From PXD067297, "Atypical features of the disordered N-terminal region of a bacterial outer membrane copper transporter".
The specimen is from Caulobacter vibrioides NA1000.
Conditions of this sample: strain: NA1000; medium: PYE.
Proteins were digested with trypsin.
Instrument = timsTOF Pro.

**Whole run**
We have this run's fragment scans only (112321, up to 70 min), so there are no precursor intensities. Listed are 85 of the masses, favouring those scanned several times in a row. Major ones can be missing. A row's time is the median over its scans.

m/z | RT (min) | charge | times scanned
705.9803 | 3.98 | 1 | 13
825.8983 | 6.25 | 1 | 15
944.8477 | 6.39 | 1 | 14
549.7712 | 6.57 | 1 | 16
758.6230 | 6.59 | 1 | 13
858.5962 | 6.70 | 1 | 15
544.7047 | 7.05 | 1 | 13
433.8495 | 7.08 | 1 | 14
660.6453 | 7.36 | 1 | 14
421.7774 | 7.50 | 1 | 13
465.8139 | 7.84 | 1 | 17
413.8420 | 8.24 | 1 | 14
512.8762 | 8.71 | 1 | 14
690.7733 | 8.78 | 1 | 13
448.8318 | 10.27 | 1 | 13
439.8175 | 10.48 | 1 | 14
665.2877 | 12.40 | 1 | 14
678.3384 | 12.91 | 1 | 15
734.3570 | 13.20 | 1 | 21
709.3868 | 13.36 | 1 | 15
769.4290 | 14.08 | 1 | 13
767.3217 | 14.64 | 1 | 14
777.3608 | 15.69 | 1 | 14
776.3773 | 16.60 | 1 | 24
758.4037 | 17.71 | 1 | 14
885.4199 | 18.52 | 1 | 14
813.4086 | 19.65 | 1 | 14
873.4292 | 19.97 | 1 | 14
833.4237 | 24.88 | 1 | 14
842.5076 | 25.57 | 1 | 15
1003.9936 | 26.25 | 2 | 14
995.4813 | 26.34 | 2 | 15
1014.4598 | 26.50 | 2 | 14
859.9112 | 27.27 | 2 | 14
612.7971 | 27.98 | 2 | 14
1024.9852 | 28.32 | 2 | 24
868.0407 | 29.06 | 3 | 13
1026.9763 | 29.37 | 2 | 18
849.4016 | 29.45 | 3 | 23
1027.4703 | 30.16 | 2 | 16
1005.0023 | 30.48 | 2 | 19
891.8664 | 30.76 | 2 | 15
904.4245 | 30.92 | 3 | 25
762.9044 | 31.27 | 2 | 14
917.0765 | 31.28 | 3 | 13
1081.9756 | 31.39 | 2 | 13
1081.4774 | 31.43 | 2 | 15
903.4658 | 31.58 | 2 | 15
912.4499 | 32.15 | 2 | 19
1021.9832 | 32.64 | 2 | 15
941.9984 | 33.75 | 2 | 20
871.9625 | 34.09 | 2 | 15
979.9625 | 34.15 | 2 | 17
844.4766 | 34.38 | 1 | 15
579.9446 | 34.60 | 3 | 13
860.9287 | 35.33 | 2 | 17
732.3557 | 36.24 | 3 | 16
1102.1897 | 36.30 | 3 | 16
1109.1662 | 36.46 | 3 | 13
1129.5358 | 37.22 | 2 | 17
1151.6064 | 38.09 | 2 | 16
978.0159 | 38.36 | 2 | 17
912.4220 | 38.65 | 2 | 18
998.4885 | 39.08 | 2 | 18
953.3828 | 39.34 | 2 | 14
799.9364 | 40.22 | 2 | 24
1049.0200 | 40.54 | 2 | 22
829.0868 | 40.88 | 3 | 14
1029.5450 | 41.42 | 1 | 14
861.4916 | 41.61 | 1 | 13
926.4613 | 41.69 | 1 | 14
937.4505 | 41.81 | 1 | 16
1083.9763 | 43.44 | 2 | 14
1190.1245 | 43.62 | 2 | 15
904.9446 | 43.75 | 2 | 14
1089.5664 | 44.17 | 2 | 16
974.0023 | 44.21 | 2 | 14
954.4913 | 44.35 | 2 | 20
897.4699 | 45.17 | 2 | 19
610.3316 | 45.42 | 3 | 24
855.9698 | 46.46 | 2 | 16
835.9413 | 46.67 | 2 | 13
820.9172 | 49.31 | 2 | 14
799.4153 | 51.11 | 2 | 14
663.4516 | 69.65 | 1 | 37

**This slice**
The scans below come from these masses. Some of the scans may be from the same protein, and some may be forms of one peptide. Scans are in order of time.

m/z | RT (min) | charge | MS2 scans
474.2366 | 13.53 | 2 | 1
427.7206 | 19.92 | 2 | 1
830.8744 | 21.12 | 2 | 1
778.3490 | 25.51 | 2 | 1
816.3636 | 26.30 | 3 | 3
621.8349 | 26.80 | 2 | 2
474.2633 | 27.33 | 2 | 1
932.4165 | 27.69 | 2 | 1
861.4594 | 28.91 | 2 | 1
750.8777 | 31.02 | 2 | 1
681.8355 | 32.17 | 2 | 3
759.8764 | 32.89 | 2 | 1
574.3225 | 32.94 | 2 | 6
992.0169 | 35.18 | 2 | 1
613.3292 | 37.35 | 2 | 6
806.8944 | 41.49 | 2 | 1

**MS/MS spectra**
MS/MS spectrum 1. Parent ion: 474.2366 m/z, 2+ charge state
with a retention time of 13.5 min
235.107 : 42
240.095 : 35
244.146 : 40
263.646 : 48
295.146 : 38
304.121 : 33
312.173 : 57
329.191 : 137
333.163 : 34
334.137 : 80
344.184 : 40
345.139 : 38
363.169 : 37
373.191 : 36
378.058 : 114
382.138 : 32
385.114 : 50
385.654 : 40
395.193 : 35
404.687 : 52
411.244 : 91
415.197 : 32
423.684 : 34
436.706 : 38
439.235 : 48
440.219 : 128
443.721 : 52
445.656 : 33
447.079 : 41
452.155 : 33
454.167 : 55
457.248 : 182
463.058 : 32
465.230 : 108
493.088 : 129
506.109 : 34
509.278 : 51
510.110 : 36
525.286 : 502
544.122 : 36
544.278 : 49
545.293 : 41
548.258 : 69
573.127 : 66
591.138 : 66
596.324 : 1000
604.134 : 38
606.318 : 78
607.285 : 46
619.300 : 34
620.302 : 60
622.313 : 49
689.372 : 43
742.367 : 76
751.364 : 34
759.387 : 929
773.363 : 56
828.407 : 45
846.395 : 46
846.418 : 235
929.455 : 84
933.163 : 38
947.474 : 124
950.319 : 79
Fragment ions:
| m/z | ion |
|---|---|
| 235.107 | internal YA |
| 312.173 | y2+ |
| 334.137 | b3-H2O+ |
| 411.244 | y3+ |
| 415.197 | y7-NH3++ |
| 465.230 | precursor-H2O++ |
| 525.286 | y4+ |
| 596.324 | y5+ |
| 742.367 | y6-NH3+ |
| 759.387 | y6+ |
| 828.407 | y7-H2O+ |
| 846.418 | y7+ |
ID: TSYANVHR - 0.99

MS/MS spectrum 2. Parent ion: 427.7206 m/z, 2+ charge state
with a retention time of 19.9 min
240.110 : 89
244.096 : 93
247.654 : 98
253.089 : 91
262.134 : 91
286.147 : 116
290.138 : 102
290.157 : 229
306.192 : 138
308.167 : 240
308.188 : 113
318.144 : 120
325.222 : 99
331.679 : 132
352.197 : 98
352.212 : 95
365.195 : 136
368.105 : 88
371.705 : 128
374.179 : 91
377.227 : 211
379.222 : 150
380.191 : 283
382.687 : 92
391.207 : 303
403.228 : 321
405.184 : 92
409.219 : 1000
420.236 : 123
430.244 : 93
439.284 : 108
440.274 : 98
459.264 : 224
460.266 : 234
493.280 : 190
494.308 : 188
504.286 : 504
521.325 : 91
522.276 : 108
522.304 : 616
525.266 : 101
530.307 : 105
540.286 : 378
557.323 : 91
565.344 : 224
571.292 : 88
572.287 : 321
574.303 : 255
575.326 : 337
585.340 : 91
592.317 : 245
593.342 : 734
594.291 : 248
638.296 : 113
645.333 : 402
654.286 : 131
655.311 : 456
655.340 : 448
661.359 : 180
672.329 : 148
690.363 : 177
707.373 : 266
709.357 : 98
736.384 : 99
Fragment ions:
| m/z | ion |
|---|---|
| 244.096 | y2-H2O+ |
| 290.157 | b3-H2O+ |
| 308.167 | b3+ |
| 352.197 | internal LHT |
| 391.207 | b4-H2O+ |
| 409.219 | b4+ |
| 494.308 | a5+ |
| 504.286 | b5-H2O+ |
| 522.304 | b5+ |
| 565.344 | a6+ |
| 575.326 | b6-H2O+ |
| 593.342 | b6+ |
| 690.363 | b7-NH3+ |
ID: GLHTLANE - 0.95

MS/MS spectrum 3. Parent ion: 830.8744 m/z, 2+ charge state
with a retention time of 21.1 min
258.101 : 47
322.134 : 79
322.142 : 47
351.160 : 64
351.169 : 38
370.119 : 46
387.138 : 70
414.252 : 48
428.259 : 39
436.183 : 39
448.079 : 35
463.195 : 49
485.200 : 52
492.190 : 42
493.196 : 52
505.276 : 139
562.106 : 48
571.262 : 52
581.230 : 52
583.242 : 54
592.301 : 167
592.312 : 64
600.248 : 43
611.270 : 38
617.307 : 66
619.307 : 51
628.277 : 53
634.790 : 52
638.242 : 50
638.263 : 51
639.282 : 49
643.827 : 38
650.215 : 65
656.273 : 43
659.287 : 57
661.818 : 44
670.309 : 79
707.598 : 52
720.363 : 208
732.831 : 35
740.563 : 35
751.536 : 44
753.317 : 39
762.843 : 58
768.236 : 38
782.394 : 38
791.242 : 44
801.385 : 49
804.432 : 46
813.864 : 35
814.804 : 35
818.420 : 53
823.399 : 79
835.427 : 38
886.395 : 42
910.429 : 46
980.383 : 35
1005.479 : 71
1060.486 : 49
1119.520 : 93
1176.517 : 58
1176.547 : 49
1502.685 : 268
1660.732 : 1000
Fragment ions:
| m/z | ion |
|---|---|
| 322.142 | b3+ |
| 485.200 | b4+ |
| 505.276 | y5+ |
| 581.230 | b6-H2O+ |
| 592.301 | y6+ |
| 628.277 | a7+ |
| 638.263 | b7-H2O+ |
| 656.273 | b7+ |
| 670.309 | y14++ |
| 720.363 | y7+ |
| 753.317 | b8+ |
| 1005.479 | y10+ |
| 1119.520 | y12+ |
| 1176.547 | y13+ |
| 1502.685 | y15+ |
| 1660.732 | precursor+ |
ID: TGYYGGGPGMQSTAASR - 0.99

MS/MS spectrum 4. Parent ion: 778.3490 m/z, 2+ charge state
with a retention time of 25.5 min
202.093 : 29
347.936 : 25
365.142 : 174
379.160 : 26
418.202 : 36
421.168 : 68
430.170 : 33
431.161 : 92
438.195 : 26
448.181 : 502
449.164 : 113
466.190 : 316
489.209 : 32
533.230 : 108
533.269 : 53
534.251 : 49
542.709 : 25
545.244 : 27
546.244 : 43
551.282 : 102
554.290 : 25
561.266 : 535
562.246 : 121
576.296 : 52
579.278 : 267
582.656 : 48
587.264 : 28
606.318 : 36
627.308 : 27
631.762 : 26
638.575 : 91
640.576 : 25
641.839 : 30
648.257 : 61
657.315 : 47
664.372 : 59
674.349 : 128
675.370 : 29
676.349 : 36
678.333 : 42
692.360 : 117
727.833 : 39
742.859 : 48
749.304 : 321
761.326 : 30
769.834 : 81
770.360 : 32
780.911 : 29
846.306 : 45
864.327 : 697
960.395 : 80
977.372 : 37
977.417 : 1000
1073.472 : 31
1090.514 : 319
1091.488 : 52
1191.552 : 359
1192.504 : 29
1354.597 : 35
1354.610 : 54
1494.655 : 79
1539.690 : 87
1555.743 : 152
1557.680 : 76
Fragment ions:
| m/z | ion |
|---|---|
| 365.142 | b3+ |
| 379.160 | internal NYT |
| 418.202 | y3+ |
| 438.195 | a4+ |
| 448.181 | b4-H2O+ |
| 449.164 | b4-NH3+ |
| 466.190 | b4+ |
| 489.209 | y8++ |
| 533.230 | y4+ |
| 551.282 | a5+ |
| 561.266 | b5-H2O+ |
| 562.246 | b5-NH3+ |
| 579.278 | b5+ |
| 587.264 | y10-H2O++ |
| 648.257 | y5+ |
| 674.349 | b6-H2O+ |
| 692.360 | b6+ |
| 749.304 | y6+ |
| 769.834 | precursor-NH3++ |
| 846.306 | y7-H2O+ |
| 864.327 | y7+ |
| 960.395 | y8-NH3+ |
| 977.417 | y8+ |
| 1073.472 | y9-NH3+ |
| 1090.514 | y9+ |
| 1191.552 | y10+ |
| 1354.610 | y11+ |
ID: SNYTIIDTDDNER - 0.99

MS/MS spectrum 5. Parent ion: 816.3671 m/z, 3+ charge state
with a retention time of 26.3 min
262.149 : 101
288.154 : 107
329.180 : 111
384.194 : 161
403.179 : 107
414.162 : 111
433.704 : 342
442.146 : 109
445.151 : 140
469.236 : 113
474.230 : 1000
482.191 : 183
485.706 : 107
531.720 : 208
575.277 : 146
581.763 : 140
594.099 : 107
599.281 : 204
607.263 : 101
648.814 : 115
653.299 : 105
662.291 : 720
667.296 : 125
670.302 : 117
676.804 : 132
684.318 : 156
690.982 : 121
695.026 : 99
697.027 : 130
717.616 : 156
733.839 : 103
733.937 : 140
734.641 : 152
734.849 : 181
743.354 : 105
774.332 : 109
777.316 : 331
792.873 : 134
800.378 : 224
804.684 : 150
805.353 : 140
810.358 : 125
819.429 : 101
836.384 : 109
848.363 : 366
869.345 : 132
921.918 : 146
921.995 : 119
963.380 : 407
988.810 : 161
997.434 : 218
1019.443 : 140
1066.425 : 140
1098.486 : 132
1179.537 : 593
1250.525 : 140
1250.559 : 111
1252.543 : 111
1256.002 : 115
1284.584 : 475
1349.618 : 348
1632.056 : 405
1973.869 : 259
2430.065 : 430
Fragment ions:
| m/z | ion |
|---|---|
| 262.149 | y2+ |
| 288.154 | internal TVS |
| 403.179 | internal STVD |
| 433.704 | b8++ |
| 469.236 | b4+ |
| 474.230 | y4+ |
| 482.191 | y9++ |
| 531.720 | y10++ |
| 599.281 | b11++ |
| 662.291 | y6+ |
| 684.318 | b13-H2O++ |
| 733.839 | b14-H2O++ |
| 777.316 | y7+ |
| 800.378 | b15++ |
| 810.358 | precursor-H2O+++ |
| 848.363 | y8+ |
| 921.918 | b18++ |
| 963.380 | y9+ |
| 997.434 | b9+ |
| 1098.486 | b10+ |
| 1179.537 | b11-H2O+ |
| 1250.525 | y12+ |
| 1284.584 | b12+ |
| 1349.618 | y13+ |
| 1973.869 | b19+ |
ID: KEPNDPNAMTVSTVDADGMPDSR - 0.99

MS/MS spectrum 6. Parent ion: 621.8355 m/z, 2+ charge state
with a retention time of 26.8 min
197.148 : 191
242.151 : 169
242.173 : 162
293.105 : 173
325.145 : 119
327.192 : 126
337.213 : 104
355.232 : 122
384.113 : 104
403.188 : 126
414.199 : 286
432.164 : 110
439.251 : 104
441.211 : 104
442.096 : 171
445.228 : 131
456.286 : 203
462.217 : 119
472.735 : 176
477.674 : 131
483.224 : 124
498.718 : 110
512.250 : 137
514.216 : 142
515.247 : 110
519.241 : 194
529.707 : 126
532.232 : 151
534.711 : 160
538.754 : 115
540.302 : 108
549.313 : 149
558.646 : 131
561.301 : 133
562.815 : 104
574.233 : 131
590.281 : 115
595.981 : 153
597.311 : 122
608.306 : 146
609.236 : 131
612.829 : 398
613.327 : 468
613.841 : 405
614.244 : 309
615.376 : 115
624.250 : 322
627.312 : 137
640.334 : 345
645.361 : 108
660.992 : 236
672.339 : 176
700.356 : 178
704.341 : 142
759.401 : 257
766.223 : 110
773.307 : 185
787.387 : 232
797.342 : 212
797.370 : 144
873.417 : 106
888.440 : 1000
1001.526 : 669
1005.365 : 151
Fragment ions:
| m/z | ion |
|---|---|
| 242.151 | b2+ |
| 355.232 | b3+ |
| 439.251 | b4-NH3+ |
| 456.286 | b4+ |
| 612.829 | precursor-H2O++ |
| 613.327 | precursor-NH3++ |
| 640.334 | b6-H2O+ |
| 700.356 | y6+ |
| 787.387 | b7+ |
| 888.440 | y8+ |
| 1001.526 | y9+ |
ID: QIITSDELPAR - 0.99

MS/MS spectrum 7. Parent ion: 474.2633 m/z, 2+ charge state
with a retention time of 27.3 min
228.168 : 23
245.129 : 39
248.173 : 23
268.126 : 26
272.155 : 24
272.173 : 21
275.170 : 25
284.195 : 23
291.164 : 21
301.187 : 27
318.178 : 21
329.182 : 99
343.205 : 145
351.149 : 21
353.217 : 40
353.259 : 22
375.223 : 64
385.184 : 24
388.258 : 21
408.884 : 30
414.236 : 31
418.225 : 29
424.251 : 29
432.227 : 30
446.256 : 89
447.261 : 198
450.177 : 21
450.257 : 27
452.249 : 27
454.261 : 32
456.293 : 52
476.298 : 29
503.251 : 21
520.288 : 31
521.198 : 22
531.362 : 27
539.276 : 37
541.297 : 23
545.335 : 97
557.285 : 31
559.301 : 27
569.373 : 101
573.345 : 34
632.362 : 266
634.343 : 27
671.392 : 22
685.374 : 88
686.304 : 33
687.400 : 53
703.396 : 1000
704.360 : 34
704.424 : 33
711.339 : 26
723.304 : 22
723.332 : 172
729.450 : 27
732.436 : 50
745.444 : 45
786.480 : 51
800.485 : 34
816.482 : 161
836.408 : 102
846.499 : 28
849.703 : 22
Fragment ions:
| m/z | ion |
|---|---|
| 245.129 | b2+ |
| 284.195 | internal VAL |
| 329.182 | internal ASVA |
| 375.223 | y3+ |
| 385.184 | b4-H2O+ |
| 446.256 | y4+ |
| 545.335 | y5+ |
| 632.362 | y6+ |
| 703.396 | y7+ |
| 816.482 | y8+ |
ID: MIASVALDK - 0.99

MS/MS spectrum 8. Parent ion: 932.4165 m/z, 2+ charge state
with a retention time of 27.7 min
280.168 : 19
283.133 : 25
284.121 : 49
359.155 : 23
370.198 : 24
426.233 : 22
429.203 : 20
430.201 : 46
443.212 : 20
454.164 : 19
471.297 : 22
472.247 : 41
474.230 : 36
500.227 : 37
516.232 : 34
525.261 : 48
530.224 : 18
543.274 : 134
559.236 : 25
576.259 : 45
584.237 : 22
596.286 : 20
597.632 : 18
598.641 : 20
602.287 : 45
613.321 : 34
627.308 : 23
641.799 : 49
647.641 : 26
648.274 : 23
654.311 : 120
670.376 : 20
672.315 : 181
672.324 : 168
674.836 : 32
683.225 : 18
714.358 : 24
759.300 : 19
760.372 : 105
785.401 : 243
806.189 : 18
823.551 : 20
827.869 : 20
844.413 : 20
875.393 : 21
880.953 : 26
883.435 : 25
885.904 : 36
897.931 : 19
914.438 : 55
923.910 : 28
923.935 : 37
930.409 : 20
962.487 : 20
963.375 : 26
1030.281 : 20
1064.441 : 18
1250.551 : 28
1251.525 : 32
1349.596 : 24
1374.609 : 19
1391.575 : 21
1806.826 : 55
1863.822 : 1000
Relative to scan 5, the neutral mass is about 583.26 Da lighter. Shared peaks include that scan's y4+, y9+, y12+ and y13+.
Fragment ions:
| m/z | ion |
|---|---|
| 474.230 | y4+ |
| 596.286 | b6-H2O+ |
| 759.300 | y7-H2O+ |
| 883.435 | b9-H2O+ |
| 923.910 | precursor-NH3++ |
| 963.375 | y9+ |
| 1250.551 | y12+ |
| 1349.596 | y13+ |
| 1863.822 | precursor+ |
ID: PNAMTVSTVDADGMPDSR - 0.60

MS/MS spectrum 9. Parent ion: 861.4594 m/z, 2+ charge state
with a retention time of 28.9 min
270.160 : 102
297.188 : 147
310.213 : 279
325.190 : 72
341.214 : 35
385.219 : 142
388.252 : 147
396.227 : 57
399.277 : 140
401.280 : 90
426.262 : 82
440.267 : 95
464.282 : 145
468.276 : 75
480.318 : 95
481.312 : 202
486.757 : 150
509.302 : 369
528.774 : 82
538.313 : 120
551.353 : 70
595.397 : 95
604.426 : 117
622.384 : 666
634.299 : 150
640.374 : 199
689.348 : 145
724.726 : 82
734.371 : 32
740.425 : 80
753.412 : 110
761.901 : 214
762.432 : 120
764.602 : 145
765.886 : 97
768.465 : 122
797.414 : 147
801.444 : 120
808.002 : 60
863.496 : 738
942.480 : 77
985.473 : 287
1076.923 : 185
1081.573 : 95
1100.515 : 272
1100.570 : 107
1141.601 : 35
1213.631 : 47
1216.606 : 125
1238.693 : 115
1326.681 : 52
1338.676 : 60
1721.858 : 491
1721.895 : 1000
Fragment ions:
| m/z | ion |
|---|---|
| 310.213 | internal PVL |
| 385.219 | y3+ |
| 396.227 | b5+ |
| 481.312 | a6+ |
| 509.302 | b6+ |
| 622.384 | b7+ |
| 640.374 | y6+ |
| 761.901 | y14++ |
| 797.414 | y15++ |
| 985.473 | y9+ |
| 1100.515 | y10+ |
| 1326.681 | y12+ |
| 1721.895 | precursor+ |
ID: AGAPVLLDGC[Carbamidomethyl]QGVVHTK - 0.90

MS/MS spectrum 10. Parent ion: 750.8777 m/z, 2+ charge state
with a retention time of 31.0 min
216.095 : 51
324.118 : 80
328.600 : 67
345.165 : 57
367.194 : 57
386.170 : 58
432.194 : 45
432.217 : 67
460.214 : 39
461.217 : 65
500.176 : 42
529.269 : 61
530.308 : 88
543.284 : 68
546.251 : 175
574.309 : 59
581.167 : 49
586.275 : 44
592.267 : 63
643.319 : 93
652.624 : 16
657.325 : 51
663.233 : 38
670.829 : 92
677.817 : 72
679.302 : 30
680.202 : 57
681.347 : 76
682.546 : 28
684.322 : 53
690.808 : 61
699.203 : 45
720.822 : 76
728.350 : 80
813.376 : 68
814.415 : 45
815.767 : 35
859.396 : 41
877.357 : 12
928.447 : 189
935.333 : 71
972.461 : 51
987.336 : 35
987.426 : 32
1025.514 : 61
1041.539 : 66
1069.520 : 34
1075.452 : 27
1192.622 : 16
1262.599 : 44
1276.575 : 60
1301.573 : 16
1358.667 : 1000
Fragment ions:
| m/z | ion |
|---|---|
| 432.217 | y3+ |
| 460.214 | b5+ |
| 529.269 | y4+ |
| 546.251 | internal PGYLD |
| 643.319 | y5+ |
| 670.829 | y12-H2O++ |
| 928.447 | y8+ |
| 972.461 | b10+ |
| 1041.539 | y9+ |
| 1069.520 | b11+ |
| 1358.667 | y12+ |
ID: AAPGYLDGLNPEQR - 0.65

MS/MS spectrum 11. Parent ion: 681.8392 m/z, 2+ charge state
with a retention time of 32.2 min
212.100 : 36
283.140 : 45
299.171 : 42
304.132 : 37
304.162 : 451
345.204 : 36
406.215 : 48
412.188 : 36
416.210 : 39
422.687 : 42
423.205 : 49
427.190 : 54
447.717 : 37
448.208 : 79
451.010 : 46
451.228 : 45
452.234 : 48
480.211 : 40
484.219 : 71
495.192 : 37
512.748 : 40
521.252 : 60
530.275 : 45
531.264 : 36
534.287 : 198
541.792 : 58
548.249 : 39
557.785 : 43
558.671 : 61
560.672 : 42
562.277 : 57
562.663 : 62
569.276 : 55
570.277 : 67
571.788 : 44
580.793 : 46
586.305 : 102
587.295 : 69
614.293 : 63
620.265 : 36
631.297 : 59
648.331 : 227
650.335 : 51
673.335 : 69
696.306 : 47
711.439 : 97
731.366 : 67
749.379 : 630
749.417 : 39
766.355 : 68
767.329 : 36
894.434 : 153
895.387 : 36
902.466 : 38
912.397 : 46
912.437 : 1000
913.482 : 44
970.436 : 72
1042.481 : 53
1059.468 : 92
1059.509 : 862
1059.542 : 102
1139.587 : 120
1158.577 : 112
Fragment ions:
| m/z | ion |
|---|---|
| 304.162 | b3+ |
| 412.188 | internal FYT |
| 416.210 | y4-NH3+ |
| 447.717 | y8-H2O++ |
| 448.208 | y8-NH3++ |
| 451.228 | b4+ |
| 480.211 | internal YTNT |
| 521.252 | y9-H2O++ |
| 534.287 | y5+ |
| 586.305 | a5+ |
| 614.293 | b5+ |
| 631.297 | y6-NH3+ |
| 648.331 | y6+ |
| 731.366 | y7-H2O+ |
| 749.379 | y7+ |
| 894.434 | y8-H2O+ |
| 912.437 | y8+ |
| 1042.481 | y9-NH3+ |
| 1059.509 | y9+ |
| 1158.577 | y10+ |
ID: GFVFYTNTQSAK - 0.99

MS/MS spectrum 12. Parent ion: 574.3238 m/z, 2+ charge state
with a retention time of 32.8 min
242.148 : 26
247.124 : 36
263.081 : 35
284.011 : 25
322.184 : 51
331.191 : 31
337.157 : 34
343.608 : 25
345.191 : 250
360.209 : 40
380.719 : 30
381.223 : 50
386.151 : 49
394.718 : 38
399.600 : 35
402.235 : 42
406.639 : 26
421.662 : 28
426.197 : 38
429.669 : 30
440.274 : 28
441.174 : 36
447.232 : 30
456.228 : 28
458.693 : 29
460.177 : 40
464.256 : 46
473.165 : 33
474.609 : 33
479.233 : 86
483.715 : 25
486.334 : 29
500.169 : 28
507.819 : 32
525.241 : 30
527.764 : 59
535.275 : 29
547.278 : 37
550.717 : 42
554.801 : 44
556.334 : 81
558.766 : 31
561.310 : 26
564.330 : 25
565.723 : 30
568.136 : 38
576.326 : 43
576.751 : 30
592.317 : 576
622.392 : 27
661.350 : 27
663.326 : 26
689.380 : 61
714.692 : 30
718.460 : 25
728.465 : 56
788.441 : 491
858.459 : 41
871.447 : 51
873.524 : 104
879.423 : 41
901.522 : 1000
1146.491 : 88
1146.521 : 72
Fragment ions:
| m/z | ion |
|---|---|
| 247.124 | y2+ |
| 322.184 | b3+ |
| 337.157 | internal HAAG |
| 345.191 | b8++ |
| 360.209 | y3+ |
| 394.718 | b9++ |
| 464.256 | b5+ |
| 556.334 | y5+ |
| 592.317 | b7+ |
| 689.380 | b8+ |
| 788.441 | b9+ |
| 873.524 | a10+ |
| 901.522 | b10+ |
ID: LAHAAGAPVLLD - 0.98

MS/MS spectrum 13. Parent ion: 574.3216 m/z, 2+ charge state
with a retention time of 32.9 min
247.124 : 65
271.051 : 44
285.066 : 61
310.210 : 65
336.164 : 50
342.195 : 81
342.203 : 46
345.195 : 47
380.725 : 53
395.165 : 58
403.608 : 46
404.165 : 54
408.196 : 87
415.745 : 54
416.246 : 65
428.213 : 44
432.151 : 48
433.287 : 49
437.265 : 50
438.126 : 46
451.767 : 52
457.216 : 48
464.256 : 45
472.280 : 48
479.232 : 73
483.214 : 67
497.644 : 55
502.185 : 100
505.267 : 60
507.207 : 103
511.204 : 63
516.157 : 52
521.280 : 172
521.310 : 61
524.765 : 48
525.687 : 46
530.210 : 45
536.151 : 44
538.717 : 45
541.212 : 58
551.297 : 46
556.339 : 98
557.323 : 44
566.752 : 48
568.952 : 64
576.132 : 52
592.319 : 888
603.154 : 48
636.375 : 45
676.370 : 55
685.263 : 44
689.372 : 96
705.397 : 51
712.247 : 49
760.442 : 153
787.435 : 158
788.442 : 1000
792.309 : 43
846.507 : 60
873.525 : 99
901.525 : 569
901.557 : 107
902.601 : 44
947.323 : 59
Same precursor as scan 12 and at about the same time. Shared peaks include that scan's b5+, b7+, b8+, b8++, b9+, b10+, y2+ and y5+.
Fragment ions:
| m/z | ion |
|---|---|
| 247.124 | y2+ |
| 310.210 | internal PVL |
| 342.203 | y3-H2O+ |
| 345.195 | b8++ |
| 464.256 | b5+ |
| 521.280 | b6+ |
| 556.339 | y5+ |
| 592.319 | b7+ |
| 689.372 | b8+ |
| 760.442 | a9+ |
| 788.442 | b9+ |
| 873.525 | a10+ |
| 901.525 | b10+ |
ID: LAHAAGAPVLLD - 0.95

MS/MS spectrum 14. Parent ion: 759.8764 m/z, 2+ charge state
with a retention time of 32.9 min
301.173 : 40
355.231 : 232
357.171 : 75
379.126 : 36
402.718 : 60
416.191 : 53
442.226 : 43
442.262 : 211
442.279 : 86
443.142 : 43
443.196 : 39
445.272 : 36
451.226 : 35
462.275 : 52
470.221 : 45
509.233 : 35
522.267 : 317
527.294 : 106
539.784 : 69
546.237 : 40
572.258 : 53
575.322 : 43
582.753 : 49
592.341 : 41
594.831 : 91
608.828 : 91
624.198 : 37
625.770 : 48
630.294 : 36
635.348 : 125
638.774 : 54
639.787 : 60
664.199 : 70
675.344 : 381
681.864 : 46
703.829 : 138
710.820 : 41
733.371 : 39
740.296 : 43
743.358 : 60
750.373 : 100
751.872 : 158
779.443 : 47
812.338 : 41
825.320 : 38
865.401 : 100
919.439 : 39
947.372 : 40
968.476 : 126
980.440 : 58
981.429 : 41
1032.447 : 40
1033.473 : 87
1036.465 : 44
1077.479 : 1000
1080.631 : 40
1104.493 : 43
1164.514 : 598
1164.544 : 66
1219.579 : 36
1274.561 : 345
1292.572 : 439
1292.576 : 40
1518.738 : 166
Fragment ions:
| m/z | ion |
|---|---|
| 355.231 | b3+ |
| 442.262 | b4+ |
| 451.226 | y3+ |
| 522.267 | y4+ |
| 582.753 | y10++ |
| 635.348 | y5+ |
| 750.373 | y6+ |
| 865.401 | y7+ |
| 980.440 | y8+ |
| 1077.479 | y9+ |
| 1164.514 | y10+ |
| 1274.561 | y11-H2O+ |
| 1292.576 | y11+ |
| 1518.738 | precursor+ |
ID: LIQSPDDDLAFER - 0.99

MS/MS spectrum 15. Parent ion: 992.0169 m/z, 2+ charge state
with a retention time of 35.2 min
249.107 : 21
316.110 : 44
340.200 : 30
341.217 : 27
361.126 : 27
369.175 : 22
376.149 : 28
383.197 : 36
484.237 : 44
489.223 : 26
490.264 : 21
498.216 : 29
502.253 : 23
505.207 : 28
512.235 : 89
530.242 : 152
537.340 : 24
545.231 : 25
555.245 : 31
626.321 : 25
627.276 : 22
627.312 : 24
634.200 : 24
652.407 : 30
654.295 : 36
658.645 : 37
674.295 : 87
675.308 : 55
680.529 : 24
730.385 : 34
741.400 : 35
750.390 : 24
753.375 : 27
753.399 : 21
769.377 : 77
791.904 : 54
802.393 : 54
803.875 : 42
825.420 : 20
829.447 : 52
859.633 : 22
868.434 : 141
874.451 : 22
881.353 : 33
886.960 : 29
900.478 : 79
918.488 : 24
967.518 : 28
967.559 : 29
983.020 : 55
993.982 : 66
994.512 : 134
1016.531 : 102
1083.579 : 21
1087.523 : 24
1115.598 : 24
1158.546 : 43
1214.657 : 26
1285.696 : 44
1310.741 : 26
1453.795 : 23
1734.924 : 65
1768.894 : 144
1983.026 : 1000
Fragment ions:
| m/z | ion |
|---|---|
| 249.107 | y2+ |
| 341.217 | internal AAVV |
| 369.175 | internal EPAA |
| 383.197 | b4-H2O+ |
| 502.253 | a5+ |
| 512.235 | b5-H2O+ |
| 530.242 | b5+ |
| 674.295 | y7+ |
| 769.377 | b8+ |
| 802.393 | y8+ |
| 868.434 | b9+ |
| 918.488 | b19++ |
| 967.518 | b10+ |
| 983.020 | precursor-H2O++ |
| 1016.531 | y10+ |
| 1115.598 | y11+ |
| 1214.657 | y12+ |
| 1285.696 | y13+ |
| 1453.795 | y15+ |
| 1734.924 | b18+ |
| 1768.894 | y18+ |
| 1983.026 | precursor+ |
ID: TLGEEPAAVVTLKPGAEATE - 0.99

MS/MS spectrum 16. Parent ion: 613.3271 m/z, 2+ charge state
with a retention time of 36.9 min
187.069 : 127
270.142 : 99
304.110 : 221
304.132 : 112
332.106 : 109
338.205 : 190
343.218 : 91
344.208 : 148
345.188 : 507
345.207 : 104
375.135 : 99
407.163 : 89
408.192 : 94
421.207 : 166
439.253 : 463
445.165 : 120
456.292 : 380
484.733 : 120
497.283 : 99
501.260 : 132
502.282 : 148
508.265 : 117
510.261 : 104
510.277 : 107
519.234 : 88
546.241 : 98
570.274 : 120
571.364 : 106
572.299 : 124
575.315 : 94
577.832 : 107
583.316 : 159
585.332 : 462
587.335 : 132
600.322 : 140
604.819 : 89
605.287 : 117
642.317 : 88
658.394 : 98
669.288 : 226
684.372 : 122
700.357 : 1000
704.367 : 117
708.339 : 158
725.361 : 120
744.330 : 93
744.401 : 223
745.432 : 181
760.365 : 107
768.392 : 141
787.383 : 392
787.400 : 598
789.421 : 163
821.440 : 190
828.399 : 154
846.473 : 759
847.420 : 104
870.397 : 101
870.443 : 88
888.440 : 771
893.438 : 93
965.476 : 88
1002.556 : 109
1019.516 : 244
Fragment ions:
| m/z | ion |
|---|---|
| 304.110 | internal TSD |
| 332.106 | internal SDE |
| 338.205 | b3+ |
| 439.253 | b4+ |
| 456.292 | y4+ |
| 501.260 | y9++ |
| 508.265 | b5-H2O+ |
| 585.332 | y5+ |
| 604.819 | precursor-NH3++ |
| 700.357 | y6+ |
| 787.400 | y7+ |
| 870.443 | y8-H2O+ |
| 888.440 | y8+ |
ID: [Gln->pyro-Glu]-QIITSDELPAR - 0.99

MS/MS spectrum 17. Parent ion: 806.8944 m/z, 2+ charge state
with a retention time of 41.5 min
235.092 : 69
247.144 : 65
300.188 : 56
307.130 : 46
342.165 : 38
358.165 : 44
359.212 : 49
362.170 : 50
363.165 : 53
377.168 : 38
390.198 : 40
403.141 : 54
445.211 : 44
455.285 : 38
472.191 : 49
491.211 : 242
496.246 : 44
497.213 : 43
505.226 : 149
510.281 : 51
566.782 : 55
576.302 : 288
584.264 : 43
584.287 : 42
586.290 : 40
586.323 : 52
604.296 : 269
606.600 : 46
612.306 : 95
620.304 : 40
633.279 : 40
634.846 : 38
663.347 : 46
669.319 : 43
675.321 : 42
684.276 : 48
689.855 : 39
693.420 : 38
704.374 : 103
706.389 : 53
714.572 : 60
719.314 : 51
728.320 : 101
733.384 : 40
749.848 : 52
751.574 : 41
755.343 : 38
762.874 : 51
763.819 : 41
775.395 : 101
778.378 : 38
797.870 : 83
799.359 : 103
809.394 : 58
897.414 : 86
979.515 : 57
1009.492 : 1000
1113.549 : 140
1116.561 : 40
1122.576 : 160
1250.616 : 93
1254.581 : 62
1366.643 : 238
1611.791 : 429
Fragment ions:
| m/z | ion |
|---|---|
| 235.092 | y2+ |
| 247.144 | b2+ |
| 362.170 | b3+ |
| 377.168 | y4+ |
| 491.211 | b4+ |
| 496.246 | y10-H2O++ |
| 576.302 | a5+ |
| 586.290 | b5-H2O+ |
| 604.296 | b5+ |
| 689.855 | b13++ |
| 728.320 | y7+ |
| 799.359 | y8+ |
| 1009.492 | y10+ |
| 1122.576 | y11+ |
| 1366.643 | y13+ |
ID: FVDELPIAHVDAASE - 0.99

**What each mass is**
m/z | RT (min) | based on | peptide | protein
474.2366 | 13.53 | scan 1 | TSYANVHR | Cysteine desulfurase (A0A0H3CAQ0)
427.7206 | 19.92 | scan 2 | GLHTLANE | Cysteine desulfurase (A0A0H3CAQ0)
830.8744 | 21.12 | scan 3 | TGYYGGGPGMQSTAASR | uvrD
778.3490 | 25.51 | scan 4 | SNYTIIDTDDNER | uvrD
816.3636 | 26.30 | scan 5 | KEPNDPNAMTVSTVDADGMPDSR | pdxH
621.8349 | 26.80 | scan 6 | QIITSDELPAR | uvrD
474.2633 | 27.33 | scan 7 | MIASVALDK | Cysteine desulfurase (A0A0H3CAQ0)
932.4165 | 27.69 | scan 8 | PNAMTVSTVDADGMPDSR (uncertain) | pdxH, if the peptide is right
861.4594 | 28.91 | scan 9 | AGAPVLLDGC[Carbamidomethyl]QGVVHTK | Cysteine desulfurase (A0A0H3CAQ0)
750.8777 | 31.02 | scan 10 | AAPGYLDGLNPEQR (uncertain) | uvrD, if the peptide is right
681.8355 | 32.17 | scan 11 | GFVFYTNTQSAK | pdxH
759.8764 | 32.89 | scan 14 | LIQSPDDDLAFER | uvrD
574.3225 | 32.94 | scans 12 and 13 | LAHAAGAPVLLD | Cysteine desulfurase (A0A0H3CAQ0)
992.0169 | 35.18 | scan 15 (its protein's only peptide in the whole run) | TLGEEPAAVVTLKPGAEATE | 3-methylmercaptopropionyl-CoA ligase (A0A0H3C6D9) (rests on one peptide)
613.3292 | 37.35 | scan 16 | [Gln->pyro-Glu]-QIITSDELPAR | uvrD
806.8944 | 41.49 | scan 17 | FVDELPIAHVDAASE | uvrD

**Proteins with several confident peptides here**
- Scans 1, 2, 7, 9, 12 and 13: 5 peptides of Cysteine desulfurase (CCNA_01936, A0A0H3CAQ0). These scans cover residues 53-68, 191-211 and 257-265 of its 408 residues.
- Scans 3, 4, 6, 14, 16 and 17: 5 peptides of DNA 3'-5' helicase (uvrD, A0A0H3C7U0). These scans cover residues 143-155, 433-445, 479-489 and 660-691 of its 805 residues. Scan 10 may belong here too.
- Scans 5 and 11: 2 peptides of Pyridoxine/pyridoxamine 5'-phosphate oxidase (pdxH, B8H292). These scans cover residues 49-71 and 82-93 of its 222 residues. Scan 8 may belong here too.